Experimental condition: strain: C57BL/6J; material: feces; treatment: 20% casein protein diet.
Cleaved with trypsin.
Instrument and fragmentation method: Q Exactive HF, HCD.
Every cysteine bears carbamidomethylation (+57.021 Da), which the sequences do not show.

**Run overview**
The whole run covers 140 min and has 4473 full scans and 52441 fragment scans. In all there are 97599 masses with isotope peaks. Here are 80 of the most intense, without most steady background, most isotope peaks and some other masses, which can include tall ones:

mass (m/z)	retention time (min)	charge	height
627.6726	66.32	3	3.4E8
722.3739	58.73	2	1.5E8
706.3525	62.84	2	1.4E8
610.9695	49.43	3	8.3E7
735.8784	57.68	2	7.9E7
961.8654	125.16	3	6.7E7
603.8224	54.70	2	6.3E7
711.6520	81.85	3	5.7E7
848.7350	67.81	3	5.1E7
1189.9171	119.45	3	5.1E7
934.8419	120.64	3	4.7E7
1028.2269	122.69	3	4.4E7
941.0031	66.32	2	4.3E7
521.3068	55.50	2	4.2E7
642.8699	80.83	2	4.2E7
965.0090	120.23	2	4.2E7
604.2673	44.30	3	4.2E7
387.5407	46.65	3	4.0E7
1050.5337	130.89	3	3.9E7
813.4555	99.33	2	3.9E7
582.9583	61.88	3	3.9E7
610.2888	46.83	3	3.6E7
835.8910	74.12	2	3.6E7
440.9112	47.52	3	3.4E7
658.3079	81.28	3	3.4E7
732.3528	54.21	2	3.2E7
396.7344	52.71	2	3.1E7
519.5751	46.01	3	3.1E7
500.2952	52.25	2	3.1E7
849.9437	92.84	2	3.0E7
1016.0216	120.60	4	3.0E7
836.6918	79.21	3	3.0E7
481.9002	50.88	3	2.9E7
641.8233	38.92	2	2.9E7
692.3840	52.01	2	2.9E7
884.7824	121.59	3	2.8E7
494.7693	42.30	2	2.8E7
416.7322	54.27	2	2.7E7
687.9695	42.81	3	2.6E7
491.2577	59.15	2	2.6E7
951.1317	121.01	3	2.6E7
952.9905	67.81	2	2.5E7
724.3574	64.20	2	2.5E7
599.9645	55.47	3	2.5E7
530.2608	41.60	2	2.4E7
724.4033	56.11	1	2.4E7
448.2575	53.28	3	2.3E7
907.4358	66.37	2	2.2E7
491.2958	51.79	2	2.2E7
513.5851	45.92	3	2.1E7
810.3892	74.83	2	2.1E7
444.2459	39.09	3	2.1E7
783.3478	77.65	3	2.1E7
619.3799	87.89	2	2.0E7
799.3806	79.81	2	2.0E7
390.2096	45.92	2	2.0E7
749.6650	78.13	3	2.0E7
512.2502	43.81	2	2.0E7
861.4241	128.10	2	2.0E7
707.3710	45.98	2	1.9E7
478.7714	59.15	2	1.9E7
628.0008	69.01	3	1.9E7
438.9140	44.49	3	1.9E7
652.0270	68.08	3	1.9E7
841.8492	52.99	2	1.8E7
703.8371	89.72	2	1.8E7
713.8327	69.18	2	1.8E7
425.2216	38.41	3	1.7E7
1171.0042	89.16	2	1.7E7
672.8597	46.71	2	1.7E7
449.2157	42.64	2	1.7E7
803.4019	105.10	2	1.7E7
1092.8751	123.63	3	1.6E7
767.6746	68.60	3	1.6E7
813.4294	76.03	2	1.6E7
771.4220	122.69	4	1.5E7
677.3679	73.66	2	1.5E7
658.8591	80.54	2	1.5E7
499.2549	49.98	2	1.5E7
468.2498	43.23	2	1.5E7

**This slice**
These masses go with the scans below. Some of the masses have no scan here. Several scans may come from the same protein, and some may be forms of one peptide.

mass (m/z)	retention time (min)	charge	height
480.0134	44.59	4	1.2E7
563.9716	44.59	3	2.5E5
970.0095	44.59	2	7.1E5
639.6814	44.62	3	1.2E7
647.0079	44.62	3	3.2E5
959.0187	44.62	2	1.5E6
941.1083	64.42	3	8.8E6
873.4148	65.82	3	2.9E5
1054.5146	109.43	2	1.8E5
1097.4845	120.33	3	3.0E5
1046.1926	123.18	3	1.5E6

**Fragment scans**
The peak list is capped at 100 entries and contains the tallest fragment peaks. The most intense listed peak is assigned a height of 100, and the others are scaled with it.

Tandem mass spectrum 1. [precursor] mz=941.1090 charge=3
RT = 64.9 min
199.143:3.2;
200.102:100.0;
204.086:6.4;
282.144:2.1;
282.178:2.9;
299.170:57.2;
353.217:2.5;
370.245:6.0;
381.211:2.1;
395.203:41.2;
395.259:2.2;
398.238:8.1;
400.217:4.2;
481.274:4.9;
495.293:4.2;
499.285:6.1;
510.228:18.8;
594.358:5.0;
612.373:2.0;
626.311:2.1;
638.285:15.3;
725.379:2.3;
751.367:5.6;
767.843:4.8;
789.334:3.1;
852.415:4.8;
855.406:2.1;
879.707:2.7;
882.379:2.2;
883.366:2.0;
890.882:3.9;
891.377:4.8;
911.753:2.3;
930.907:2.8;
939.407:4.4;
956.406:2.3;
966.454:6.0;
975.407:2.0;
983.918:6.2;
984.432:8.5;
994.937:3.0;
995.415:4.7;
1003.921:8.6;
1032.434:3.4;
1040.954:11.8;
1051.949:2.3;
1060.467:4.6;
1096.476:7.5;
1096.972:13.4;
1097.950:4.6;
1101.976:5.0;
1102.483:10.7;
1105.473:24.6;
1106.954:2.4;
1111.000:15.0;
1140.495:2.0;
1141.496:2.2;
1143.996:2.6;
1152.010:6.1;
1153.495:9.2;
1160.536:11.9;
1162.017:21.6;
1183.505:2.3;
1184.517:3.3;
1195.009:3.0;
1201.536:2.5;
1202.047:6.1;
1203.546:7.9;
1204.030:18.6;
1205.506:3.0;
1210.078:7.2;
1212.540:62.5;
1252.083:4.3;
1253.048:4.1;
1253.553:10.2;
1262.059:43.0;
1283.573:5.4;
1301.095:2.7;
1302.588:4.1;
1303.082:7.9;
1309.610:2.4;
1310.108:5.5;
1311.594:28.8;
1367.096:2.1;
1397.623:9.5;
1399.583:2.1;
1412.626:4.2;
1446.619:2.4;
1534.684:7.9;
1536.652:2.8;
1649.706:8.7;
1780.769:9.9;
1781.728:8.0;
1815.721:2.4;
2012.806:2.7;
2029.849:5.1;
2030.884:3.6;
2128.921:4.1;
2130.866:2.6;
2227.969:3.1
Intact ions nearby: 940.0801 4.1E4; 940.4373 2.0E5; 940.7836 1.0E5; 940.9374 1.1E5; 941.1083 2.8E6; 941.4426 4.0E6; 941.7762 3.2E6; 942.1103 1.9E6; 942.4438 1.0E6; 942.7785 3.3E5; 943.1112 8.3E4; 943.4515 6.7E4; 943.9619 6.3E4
Fragment annotation: 1534.684 = y(13) | 767.843 = y(13)^2 | 1649.706 = y(14) | 1780.769 = y(15) | 890.882 = y(15)^2 | 1040.954 = y(18)^2 | 1105.473 = y(19)^2 | 1162.017 = y(20)^2 | 1212.540 = y(21)^2 | 200.102 = b(2) | 299.170 = b(3) | 398.238 = b(4) | 499.285 = b(5) | 612.373 = b(6) | 1032.434 = y(18)-NH3^2 | 1096.476 = y(19)-H2O^2 | 1153.495 = y(20)-NH3^2 | 1203.546 = y(21)-H2O^2 | 1204.030 = y(21)-NH3^2 | 1253.553 = y(22)-NH3^2 | 282.144 = b(3)-NH3 | 381.211 = b(4)-NH3 | 481.274 = b(5)-H2O | 594.358 = b(6)-H2O | 370.245 = a(4) | 199.143 = internal-VV | 891.377 = y(15)^2 13C | 1096.972 = y(19)-H2O^2 13C
Proposed peptide: AQVVTIENSVMDH[+15.9949]NNNTIQNGYRST (about even, 60%); or AQVVTIENSVM[+15.9949]DHNNNTIQNGYRST (less likely, 30%)
Protein: Carbonic anhydrase 6 (Ca6, P18761, Mus musculus)

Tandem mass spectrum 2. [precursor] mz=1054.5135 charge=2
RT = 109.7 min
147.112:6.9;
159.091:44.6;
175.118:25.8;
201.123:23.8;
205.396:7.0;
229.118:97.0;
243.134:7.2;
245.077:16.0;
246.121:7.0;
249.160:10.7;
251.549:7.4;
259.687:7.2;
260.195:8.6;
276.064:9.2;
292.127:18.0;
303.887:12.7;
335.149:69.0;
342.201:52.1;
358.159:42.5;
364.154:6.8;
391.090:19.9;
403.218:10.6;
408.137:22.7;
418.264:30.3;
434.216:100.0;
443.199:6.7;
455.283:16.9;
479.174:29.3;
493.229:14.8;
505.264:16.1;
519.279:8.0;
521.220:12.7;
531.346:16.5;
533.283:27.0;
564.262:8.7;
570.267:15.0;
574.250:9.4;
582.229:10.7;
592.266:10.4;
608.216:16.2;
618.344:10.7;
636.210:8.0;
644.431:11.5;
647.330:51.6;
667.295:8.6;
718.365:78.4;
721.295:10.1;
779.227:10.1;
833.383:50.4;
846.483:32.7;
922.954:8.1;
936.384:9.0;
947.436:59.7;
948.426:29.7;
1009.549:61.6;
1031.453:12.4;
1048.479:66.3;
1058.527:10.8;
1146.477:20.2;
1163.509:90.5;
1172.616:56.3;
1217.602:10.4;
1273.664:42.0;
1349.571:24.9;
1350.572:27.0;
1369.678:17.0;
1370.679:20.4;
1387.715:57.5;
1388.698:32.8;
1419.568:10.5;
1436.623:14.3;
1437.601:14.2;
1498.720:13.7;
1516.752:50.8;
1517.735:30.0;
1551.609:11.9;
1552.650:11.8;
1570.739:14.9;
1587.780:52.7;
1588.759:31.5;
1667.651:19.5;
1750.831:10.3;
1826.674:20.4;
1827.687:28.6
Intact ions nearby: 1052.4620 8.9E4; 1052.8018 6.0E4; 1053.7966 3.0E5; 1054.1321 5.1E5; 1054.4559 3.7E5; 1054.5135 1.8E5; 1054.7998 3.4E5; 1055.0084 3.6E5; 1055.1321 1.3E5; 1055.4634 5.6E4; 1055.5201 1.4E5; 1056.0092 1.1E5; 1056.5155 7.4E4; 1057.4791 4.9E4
Fragment annotation: 147.112 = y(1) | 260.195 = y(2) | 418.264 = y(4) | 531.346 = y(5) | 644.431 = y(6) | 846.483 = y(8) | 1009.549 = y(9) | 1172.616 = y(10) | 1273.664 = y(11) | 1387.715 = y(12) | 1516.752 = y(13) | 1587.780 = y(14) | 1750.831 = y(15) | 229.118 = b(2) | 358.159 = b(3) | 521.220 = b(4) | 592.266 = b(5) | 721.295 = b(6) | 936.384 = b(8) | 1369.678 = y(12)-H2O | 1370.679 = y(12)-NH3 | 1498.720 = y(13)-H2O | 1570.739 = y(14)-NH3 | 574.250 = b(5)-H2O | 201.123 = a(2) | 493.229 = a(4) | 564.262 = a(5) | 342.201 = internal-DII | 408.137 = internal-DEY | 479.174 = internal-DEYA
Proposed peptide: IDEYAENTYYSDIISALK (highly likely, 90%)
Protein: Carbonic anhydrase 6 (Ca6, P18761, Mus musculus)

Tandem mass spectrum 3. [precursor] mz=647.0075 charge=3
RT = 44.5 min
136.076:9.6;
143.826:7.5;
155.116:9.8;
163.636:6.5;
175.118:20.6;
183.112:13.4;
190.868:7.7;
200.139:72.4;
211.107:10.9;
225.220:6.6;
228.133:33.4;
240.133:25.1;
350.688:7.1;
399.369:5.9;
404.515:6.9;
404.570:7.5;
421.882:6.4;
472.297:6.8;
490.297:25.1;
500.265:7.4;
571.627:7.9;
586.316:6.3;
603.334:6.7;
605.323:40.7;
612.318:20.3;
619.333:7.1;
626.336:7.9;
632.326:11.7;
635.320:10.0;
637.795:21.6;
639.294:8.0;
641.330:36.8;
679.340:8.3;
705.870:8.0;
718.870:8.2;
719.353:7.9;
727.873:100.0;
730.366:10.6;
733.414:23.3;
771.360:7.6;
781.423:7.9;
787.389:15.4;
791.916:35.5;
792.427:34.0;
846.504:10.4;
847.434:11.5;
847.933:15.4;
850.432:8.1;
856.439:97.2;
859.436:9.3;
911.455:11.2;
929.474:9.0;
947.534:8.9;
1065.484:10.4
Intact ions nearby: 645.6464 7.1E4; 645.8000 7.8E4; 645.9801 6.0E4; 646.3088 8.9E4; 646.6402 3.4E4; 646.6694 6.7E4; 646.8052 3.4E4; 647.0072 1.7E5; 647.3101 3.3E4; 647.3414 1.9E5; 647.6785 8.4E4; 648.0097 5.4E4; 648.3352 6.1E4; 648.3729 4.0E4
Fragment annotation: 175.118 = y(1) | 490.297 = y(4) | 605.323 = y(5) | 733.414 = y(6) | 846.504 = y(7) | 947.534 = y(8) | 679.340 = y(12)^2 | 727.873 = y(13)^2 | 791.916 = y(14)^2 | 856.439 = y(15)^2 | 228.133 = b(2) | 718.870 = y(13)-H2O^2 | 719.353 = y(13)-NH3^2 | 847.434 = y(15)-H2O^2 | 847.933 = y(15)-NH3^2 | 211.107 = b(2)-NH3 | 200.139 = a(2) | 641.330 = parent-NH3^3
Proposed peptide: NIEKPGETTTLKDTTIR with a sodium ion in place of a proton (+21.982 Da); the site is not settled (highly likely, 90%)
Protein: Carbonic anhydrase 6 (Ca6, P18761, Mus musculus)

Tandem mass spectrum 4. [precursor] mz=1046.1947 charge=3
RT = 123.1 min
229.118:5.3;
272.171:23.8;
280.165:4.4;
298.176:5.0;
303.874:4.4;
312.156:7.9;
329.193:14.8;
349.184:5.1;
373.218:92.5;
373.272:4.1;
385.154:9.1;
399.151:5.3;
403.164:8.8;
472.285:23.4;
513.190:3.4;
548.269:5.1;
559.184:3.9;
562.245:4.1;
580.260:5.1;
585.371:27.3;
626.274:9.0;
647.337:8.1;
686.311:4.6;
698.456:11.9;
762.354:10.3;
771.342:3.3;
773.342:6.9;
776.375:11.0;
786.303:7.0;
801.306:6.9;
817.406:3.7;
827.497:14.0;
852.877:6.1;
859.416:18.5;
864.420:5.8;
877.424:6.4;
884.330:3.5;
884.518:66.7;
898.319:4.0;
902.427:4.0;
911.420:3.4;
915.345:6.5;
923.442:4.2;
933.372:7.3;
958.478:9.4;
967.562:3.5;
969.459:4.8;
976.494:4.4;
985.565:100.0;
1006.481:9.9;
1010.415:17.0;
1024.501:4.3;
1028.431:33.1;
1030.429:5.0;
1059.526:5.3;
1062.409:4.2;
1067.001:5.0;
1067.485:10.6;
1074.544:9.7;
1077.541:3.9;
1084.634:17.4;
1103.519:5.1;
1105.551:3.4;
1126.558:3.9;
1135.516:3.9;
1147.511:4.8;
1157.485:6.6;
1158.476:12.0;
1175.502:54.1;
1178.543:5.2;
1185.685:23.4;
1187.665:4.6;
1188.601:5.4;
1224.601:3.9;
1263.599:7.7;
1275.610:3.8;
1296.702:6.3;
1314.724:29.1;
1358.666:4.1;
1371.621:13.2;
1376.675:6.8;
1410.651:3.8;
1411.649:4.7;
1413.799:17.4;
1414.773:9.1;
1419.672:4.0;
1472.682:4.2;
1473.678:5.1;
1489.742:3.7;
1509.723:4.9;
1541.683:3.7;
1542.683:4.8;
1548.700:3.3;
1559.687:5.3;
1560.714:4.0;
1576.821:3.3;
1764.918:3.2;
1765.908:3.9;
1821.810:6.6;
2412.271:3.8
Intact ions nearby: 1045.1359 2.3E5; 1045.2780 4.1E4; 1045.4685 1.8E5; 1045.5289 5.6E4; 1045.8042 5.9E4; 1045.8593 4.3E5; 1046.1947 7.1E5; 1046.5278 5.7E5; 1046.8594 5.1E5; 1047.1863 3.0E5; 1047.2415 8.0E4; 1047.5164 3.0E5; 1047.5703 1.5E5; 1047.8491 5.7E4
Fragment annotation: 272.171 = y(2) | 373.218 = y(3) | 472.285 = y(4) | 585.371 = y(5) | 698.456 = y(6) | 827.497 = y(7) | 884.518 = y(8) | 985.565 = y(9) | 1084.634 = y(10) | 1185.685 = y(11) | 1314.724 = y(12) | 1413.799 = y(13) | 403.164 = b(3) | 801.306 = b(7) | 915.345 = b(8) | 1028.431 = b(9) | 1175.502 = b(10) | 1371.621 = b(12) | 1472.682 = b(13) | 967.562 = y(9)-H2O | 1296.702 = y(12)-H2O | 385.154 = b(3)-H2O | 898.319 = b(8)-NH3 | 1010.415 = b(9)-H2O | 1157.485 = b(10)-H2O | 1158.476 = b(10)-NH3 | 1541.683 = b(14)-H2O | 1542.683 = b(14)-NH3 | 1147.511 = a(10) | 229.118 = internal-VE | 280.165 = internal-PVT-H2O | 298.176 = internal-PVT | 399.151 = internal-PDGE | 513.190 = internal-PDGEN | 548.269 = internal-PVTSY | 626.274 = internal-PDGENI | 647.337 = internal-PVTSYV | 1473.678 = b(13) 13C
Proposed peptide: EICPDGENIFPVTSYVETVTGEILVTPR with an M+1 precursor (almost certain, 99%)
Protein: Prolactin-induced protein (Sval1, Q9D2X6, Mus musculus)

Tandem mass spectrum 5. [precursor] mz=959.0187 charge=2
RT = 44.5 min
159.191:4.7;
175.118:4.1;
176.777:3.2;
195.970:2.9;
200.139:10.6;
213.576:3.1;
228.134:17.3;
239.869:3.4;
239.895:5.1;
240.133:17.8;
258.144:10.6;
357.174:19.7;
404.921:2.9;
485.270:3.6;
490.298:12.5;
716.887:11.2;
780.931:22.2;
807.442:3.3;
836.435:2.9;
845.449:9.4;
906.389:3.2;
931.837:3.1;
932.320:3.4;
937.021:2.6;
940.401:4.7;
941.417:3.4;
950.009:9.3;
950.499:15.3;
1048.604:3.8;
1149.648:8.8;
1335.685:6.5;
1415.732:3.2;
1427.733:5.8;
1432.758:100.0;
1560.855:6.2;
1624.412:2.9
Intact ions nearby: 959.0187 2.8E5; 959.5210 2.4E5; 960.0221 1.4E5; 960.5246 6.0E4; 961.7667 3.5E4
Compared with scan 3, this peptide measures about 21.98 Da lighter. Shared peaks include that scan's b(2), y(1) and y(4). Shifted by that mass, divided by the ion's charge: scan 3's y(13)^2 to 716.887, y(14)^2 to 780.931, y(15)^2 to 845.449.
Fragment annotation: 175.118 = y(1) | 490.298 = y(4) | 1048.604 = y(9) | 1149.648 = y(10) | 1432.758 = y(13) | 716.887 = y(13)^2 | 1560.855 = y(14) | 780.931 = y(14)^2 | 845.449 = y(15)^2 | 228.134 = b(2) | 357.174 = b(3) | 485.270 = b(4) | 1427.733 = b(13) | 1415.732 = y(13)-NH3 | 200.139 = a(2) | 950.009 = parent-H2O^2 | 950.499 = parent-NH3^2 | 240.133 = internal-EK-H2O | 258.144 = internal-EK
Proposed peptide: NIEKPGETTTLKDTTIR (highly likely, 90%)
Protein: Carbonic anhydrase 6 (Ca6, P18761, Mus musculus)

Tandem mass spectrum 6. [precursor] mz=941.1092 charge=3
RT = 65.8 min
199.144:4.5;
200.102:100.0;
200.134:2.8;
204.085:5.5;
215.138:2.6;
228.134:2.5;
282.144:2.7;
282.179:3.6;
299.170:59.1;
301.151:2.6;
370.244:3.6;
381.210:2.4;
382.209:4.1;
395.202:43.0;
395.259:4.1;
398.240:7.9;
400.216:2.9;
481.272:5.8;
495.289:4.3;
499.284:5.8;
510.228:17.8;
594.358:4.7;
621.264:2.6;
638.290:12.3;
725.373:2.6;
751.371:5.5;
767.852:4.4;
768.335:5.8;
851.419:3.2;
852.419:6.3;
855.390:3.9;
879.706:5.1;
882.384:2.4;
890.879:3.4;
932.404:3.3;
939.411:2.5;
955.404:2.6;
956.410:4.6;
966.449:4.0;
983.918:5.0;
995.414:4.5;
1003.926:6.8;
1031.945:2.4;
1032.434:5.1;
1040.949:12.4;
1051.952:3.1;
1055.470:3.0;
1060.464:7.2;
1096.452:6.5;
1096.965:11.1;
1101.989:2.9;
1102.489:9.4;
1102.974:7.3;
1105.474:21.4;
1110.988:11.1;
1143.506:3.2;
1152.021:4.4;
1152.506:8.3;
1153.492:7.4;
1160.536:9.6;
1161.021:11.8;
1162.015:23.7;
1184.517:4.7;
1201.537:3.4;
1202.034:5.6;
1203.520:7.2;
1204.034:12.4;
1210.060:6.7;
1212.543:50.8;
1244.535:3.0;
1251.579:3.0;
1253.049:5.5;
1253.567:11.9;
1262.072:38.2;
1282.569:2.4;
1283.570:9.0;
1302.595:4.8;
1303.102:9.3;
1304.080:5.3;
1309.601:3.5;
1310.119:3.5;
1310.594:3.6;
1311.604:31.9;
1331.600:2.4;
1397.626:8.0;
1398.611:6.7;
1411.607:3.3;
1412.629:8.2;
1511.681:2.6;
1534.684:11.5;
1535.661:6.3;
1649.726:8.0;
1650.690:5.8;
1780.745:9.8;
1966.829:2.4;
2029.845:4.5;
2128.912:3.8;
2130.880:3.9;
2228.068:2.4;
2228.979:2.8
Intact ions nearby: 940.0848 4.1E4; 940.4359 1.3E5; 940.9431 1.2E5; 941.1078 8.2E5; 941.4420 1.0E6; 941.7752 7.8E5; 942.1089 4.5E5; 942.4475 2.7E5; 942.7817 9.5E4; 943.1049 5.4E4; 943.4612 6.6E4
Fragment annotation: 1534.684 = y(13) | 767.852 = y(13)^2 | 1649.726 = y(14) | 1780.745 = y(15) | 890.879 = y(15)^2 | 1966.829 = y(17) | 983.918 = y(17)^2 | 1040.949 = y(18)^2 | 1105.474 = y(19)^2 | 1162.015 = y(20)^2 | 1212.543 = y(21)^2 | 1262.072 = y(22)^2 | 1311.604 = y(23)^2 | 200.102 = b(2) | 299.170 = b(3) | 398.240 = b(4) | 499.284 = b(5) | 882.384 = y(15)-NH3^2 | 1031.945 = y(18)-H2O^2 | 1032.434 = y(18)-NH3^2 | 1096.452 = y(19)-H2O^2 | 1096.965 = y(19)-NH3^2 | 1153.492 = y(20)-NH3^2 | 1203.520 = y(21)-H2O^2 | 1204.034 = y(21)-NH3^2 | 1253.049 = y(22)-H2O^2 | 1253.567 = y(22)-NH3^2 | 1302.595 = y(23)-H2O^2 | 1303.102 = y(23)-NH3^2 | 282.144 = b(3)-NH3 | 381.210 = b(4)-NH3 | 481.272 = b(5)-H2O | 594.358 = b(6)-H2O | 370.244 = a(4) | 199.144 = internal-VV | 215.138 = internal-TI | 228.134 = internal-QV | 301.151 = internal-NSV
Proposed peptide: AQVVTIENSVMDH[+15.9949]NNNTIQNGYRST (more likely than not, 70%); or AQVVTIENSVM[+15.9949]DHNNNTIQNGYRST (less likely, 15%)
Protein: Carbonic anhydrase 6 (Ca6, P18761, Mus musculus)

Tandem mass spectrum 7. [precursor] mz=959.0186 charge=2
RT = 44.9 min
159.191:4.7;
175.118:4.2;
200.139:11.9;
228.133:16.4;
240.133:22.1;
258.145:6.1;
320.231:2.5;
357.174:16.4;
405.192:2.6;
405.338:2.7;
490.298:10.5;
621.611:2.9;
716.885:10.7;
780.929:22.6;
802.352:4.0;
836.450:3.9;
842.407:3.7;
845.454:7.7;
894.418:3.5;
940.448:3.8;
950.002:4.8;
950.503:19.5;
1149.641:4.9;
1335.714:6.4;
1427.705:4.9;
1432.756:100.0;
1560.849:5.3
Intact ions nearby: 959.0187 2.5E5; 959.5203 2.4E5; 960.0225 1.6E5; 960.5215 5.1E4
The same precursor as scan 5 and at about the same time. Recurring here: scan 5's y(1), y(4), y(10), y(13), y(13)^2, y(14), y(14)^2 and y(15)^2.
Fragment annotation: 175.118 = y(1) | 490.298 = y(4) | 1149.641 = y(10) | 1335.714 = y(12) | 1432.756 = y(13) | 716.885 = y(13)^2 | 1560.849 = y(14) | 780.929 = y(14)^2 | 845.454 = y(15)^2 | 228.133 = b(2) | 357.174 = b(3) | 836.450 = y(15)-H2O^2 | 200.139 = a(2) | 950.002 = parent-H2O^2 | 950.503 = parent-NH3^2 | 240.133 = internal-EK-H2O | 258.145 = internal-EK
Proposed peptide: NIEKPGETTTLKDTTIR (highly likely, 90%)
Protein: Carbonic anhydrase 6 (Ca6, P18761, Mus musculus)

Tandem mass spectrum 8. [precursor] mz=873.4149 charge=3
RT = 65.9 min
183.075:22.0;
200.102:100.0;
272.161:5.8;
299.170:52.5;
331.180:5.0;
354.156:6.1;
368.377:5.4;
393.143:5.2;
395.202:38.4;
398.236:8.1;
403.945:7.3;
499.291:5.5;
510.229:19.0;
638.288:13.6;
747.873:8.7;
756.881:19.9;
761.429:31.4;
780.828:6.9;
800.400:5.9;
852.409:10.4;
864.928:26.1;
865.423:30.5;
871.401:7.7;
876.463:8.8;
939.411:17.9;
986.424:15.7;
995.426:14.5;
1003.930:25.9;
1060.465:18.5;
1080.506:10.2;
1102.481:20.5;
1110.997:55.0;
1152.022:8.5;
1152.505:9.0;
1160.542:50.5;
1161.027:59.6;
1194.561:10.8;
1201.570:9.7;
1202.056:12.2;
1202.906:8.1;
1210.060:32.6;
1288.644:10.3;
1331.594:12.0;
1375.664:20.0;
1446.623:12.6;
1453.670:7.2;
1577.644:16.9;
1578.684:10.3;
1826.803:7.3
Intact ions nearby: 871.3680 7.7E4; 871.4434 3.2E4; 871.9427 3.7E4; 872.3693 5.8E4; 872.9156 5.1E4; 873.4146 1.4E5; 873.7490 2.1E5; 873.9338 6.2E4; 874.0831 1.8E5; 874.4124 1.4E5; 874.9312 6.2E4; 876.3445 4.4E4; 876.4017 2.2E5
Fragment annotation: 395.202 = y(3) | 510.229 = y(4) | 638.288 = y(5) | 852.409 = y(7) | 1080.506 = y(9) | 1194.561 = y(10) | 1331.594 = y(11) | 1446.623 = y(12) | 939.411 = y(16)^2 | 1003.930 = y(17)^2 | 1060.465 = y(18)^2 | 1110.997 = y(19)^2 | 1160.542 = y(20)^2 | 1210.060 = y(21)^2 | 200.102 = b(2) | 299.170 = b(3) | 398.236 = b(4) | 499.291 = b(5) | 780.828 = y(13)-NH3^2 | 995.426 = y(17)-NH3^2 | 1102.481 = y(19)-NH3^2 | 1152.022 = y(20)-NH3^2 | 1201.570 = y(21)-NH3^2 | 183.075 = b(2)-NH3
Proposed peptide: AQVVTIENSVMDHNNNTIQN[+0.9840]GYR (almost certain, 99%)
Protein: Carbonic anhydrase 6 (Ca6, P18761, Mus musculus)

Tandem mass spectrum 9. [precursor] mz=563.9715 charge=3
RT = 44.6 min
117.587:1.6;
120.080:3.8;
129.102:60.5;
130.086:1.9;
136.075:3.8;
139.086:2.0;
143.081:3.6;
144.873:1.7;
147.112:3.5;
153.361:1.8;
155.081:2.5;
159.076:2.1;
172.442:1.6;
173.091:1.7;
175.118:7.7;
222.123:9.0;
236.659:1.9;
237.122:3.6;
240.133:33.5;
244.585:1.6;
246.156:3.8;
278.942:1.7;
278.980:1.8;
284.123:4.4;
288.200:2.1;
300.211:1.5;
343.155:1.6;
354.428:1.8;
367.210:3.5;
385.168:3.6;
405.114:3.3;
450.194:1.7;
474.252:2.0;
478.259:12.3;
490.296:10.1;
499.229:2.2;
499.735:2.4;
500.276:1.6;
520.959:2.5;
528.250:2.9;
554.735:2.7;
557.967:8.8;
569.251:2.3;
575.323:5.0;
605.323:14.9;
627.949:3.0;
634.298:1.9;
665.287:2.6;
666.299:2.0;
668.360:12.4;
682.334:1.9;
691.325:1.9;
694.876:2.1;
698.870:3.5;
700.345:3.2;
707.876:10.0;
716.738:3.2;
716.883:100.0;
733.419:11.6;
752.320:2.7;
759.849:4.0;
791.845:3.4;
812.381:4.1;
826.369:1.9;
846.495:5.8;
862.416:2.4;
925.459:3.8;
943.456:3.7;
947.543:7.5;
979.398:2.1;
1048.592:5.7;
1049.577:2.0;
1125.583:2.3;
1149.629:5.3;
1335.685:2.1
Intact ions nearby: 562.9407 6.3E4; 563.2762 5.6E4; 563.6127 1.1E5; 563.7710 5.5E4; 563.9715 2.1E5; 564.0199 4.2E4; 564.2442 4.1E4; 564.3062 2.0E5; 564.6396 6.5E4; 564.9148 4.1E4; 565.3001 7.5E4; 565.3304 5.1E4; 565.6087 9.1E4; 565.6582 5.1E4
Against scan 7, the neutral mass is about 227.13 Da lighter. Shared peaks include that scan's y(1), y(4), y(10) and y(13)^2.
Fragment annotation: 175.118 = y(1) | 288.200 = y(2) | 490.296 = y(4) | 605.323 = y(5) | 733.419 = y(6) | 367.210 = y(6)^2 | 846.495 = y(7) | 947.543 = y(8) | 1048.592 = y(9) | 1149.629 = y(10) | 575.323 = y(10)^2 | 1335.685 = y(12) | 668.360 = y(12)^2 | 716.883 = y(13)^2 | 478.259 = y(13)^3 | 707.876 = y(13)-H2O^2 | 240.133 = b(2)-H2O | 557.967 = parent-H2O^3 | 155.081 = internal-PG | 284.123 = internal-PGE | 385.168 = internal-PGET
Proposed peptide: EKPGETTTLKDTTIR (almost certain, 99%)
Protein: Carbonic anhydrase 6 (Ca6, P18761, Mus musculus)

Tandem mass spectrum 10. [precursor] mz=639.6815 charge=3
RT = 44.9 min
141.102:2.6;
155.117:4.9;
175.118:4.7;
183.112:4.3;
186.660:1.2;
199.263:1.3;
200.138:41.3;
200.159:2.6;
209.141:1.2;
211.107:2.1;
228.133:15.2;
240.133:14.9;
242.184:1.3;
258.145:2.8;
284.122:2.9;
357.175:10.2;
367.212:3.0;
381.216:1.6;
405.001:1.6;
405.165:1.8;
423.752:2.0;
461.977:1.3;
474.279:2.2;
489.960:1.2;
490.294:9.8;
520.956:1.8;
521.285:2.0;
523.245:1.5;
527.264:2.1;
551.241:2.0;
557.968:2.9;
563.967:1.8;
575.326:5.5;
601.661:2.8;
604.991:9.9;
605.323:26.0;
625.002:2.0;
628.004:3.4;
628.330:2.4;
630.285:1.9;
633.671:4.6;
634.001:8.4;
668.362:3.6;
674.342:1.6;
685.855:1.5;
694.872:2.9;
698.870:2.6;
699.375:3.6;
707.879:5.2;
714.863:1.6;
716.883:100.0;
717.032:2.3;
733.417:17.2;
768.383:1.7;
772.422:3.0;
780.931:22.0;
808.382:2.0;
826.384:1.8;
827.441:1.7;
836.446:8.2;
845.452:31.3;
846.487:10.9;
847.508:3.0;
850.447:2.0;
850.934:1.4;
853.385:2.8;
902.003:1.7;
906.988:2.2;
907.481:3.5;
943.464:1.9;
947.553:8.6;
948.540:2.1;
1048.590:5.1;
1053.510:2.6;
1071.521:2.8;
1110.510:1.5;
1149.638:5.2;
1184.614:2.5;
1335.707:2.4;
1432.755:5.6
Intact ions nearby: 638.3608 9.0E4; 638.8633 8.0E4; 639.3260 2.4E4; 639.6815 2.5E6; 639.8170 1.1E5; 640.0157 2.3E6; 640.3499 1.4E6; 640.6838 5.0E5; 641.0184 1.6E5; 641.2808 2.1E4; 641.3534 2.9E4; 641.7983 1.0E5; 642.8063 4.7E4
Same neutral mass as scan 7, in a different charge state and at about the same time. Recurring here: that scan's y(1), y(4), y(10), y(12), y(13), y(13)^2, y(14)^2 and y(15)^2.
Fragment annotation: 175.118 = y(1) | 490.294 = y(4) | 605.323 = y(5) | 733.417 = y(6) | 367.212 = y(6)^2 | 423.752 = y(7)^2 | 947.553 = y(8) | 474.279 = y(8)^2 | 1048.590 = y(9) | 1149.638 = y(10) | 575.326 = y(10)^2 | 1335.707 = y(12) | 668.362 = y(12)^2 | 1432.755 = y(13) | 716.883 = y(13)^2 | 780.931 = y(14)^2 | 520.956 = y(14)^3 | 845.452 = y(15)^2 | 563.967 = y(15)^3 | 902.003 = y(16)^2 | 601.661 = y(16)^3 | 228.133 = b(2) | 357.175 = b(3) | 768.383 = b(7) | 1071.521 = b(10) | 1184.614 = b(11) | 707.879 = y(13)-H2O^2 | 772.422 = y(14)-NH3^2 | 836.446 = y(15)-H2O^2 | 211.107 = b(2)-NH3 | 1053.510 = b(10)-H2O | 527.264 = b(10)-H2O^2 | 200.138 = a(2) | 633.671 = parent-H2O^3 | 634.001 = parent-NH3^3 | 240.133 = internal-EK-H2O | 242.184 = internal-LK | 258.145 = internal-EK | 284.122 = internal-PGE
Proposed peptide: NIEKPGETTTLKDTTIR (almost certain, 99%)
Protein: Carbonic anhydrase 6 (Ca6, P18761, Mus musculus)

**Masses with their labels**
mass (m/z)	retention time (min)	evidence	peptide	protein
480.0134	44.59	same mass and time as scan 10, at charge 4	NIEKPGETTTLKDTTIR	Ca6
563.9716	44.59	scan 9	EKPGETTTLKDTTIR	Ca6
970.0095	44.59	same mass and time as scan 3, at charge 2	NIEKPGETTTLKDTTIR + a sodium ion in place of a proton (+21.982 Da) (site open)	Ca6
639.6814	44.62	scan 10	NIEKPGETTTLKDTTIR	Ca6
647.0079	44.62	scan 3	NIEKPGETTTLKDTTIR plus a sodium ion in place of a proton (+21.982 Da), site not determined	Ca6
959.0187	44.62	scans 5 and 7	NIEKPGETTTLKDTTIR	Ca6
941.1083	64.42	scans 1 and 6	AQVVTIENSVMDH[+15.9949]NNNTIQNGYRST (site uncertain)	Ca6
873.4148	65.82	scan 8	AQVVTIENSVMDHNNNTIQN[+0.9840]GYR	Ca6
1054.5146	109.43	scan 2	IDEYAENTYYSDIISALK	Ca6
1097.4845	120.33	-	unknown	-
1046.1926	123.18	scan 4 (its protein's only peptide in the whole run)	EICPDGENIFPVTSYVETVTGEILVTPR with an M+1 precursor	Sval1 (rests on one peptide)

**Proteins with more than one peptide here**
- Scans 1, 2, 3, 5, 6, 7, 8, 9 and 10: 5 peptides of Carbonic anhydrase 6 (Ca6, P18761, Mus musculus). These scans cover residues 167-201 and 241-265 of its 317 residues.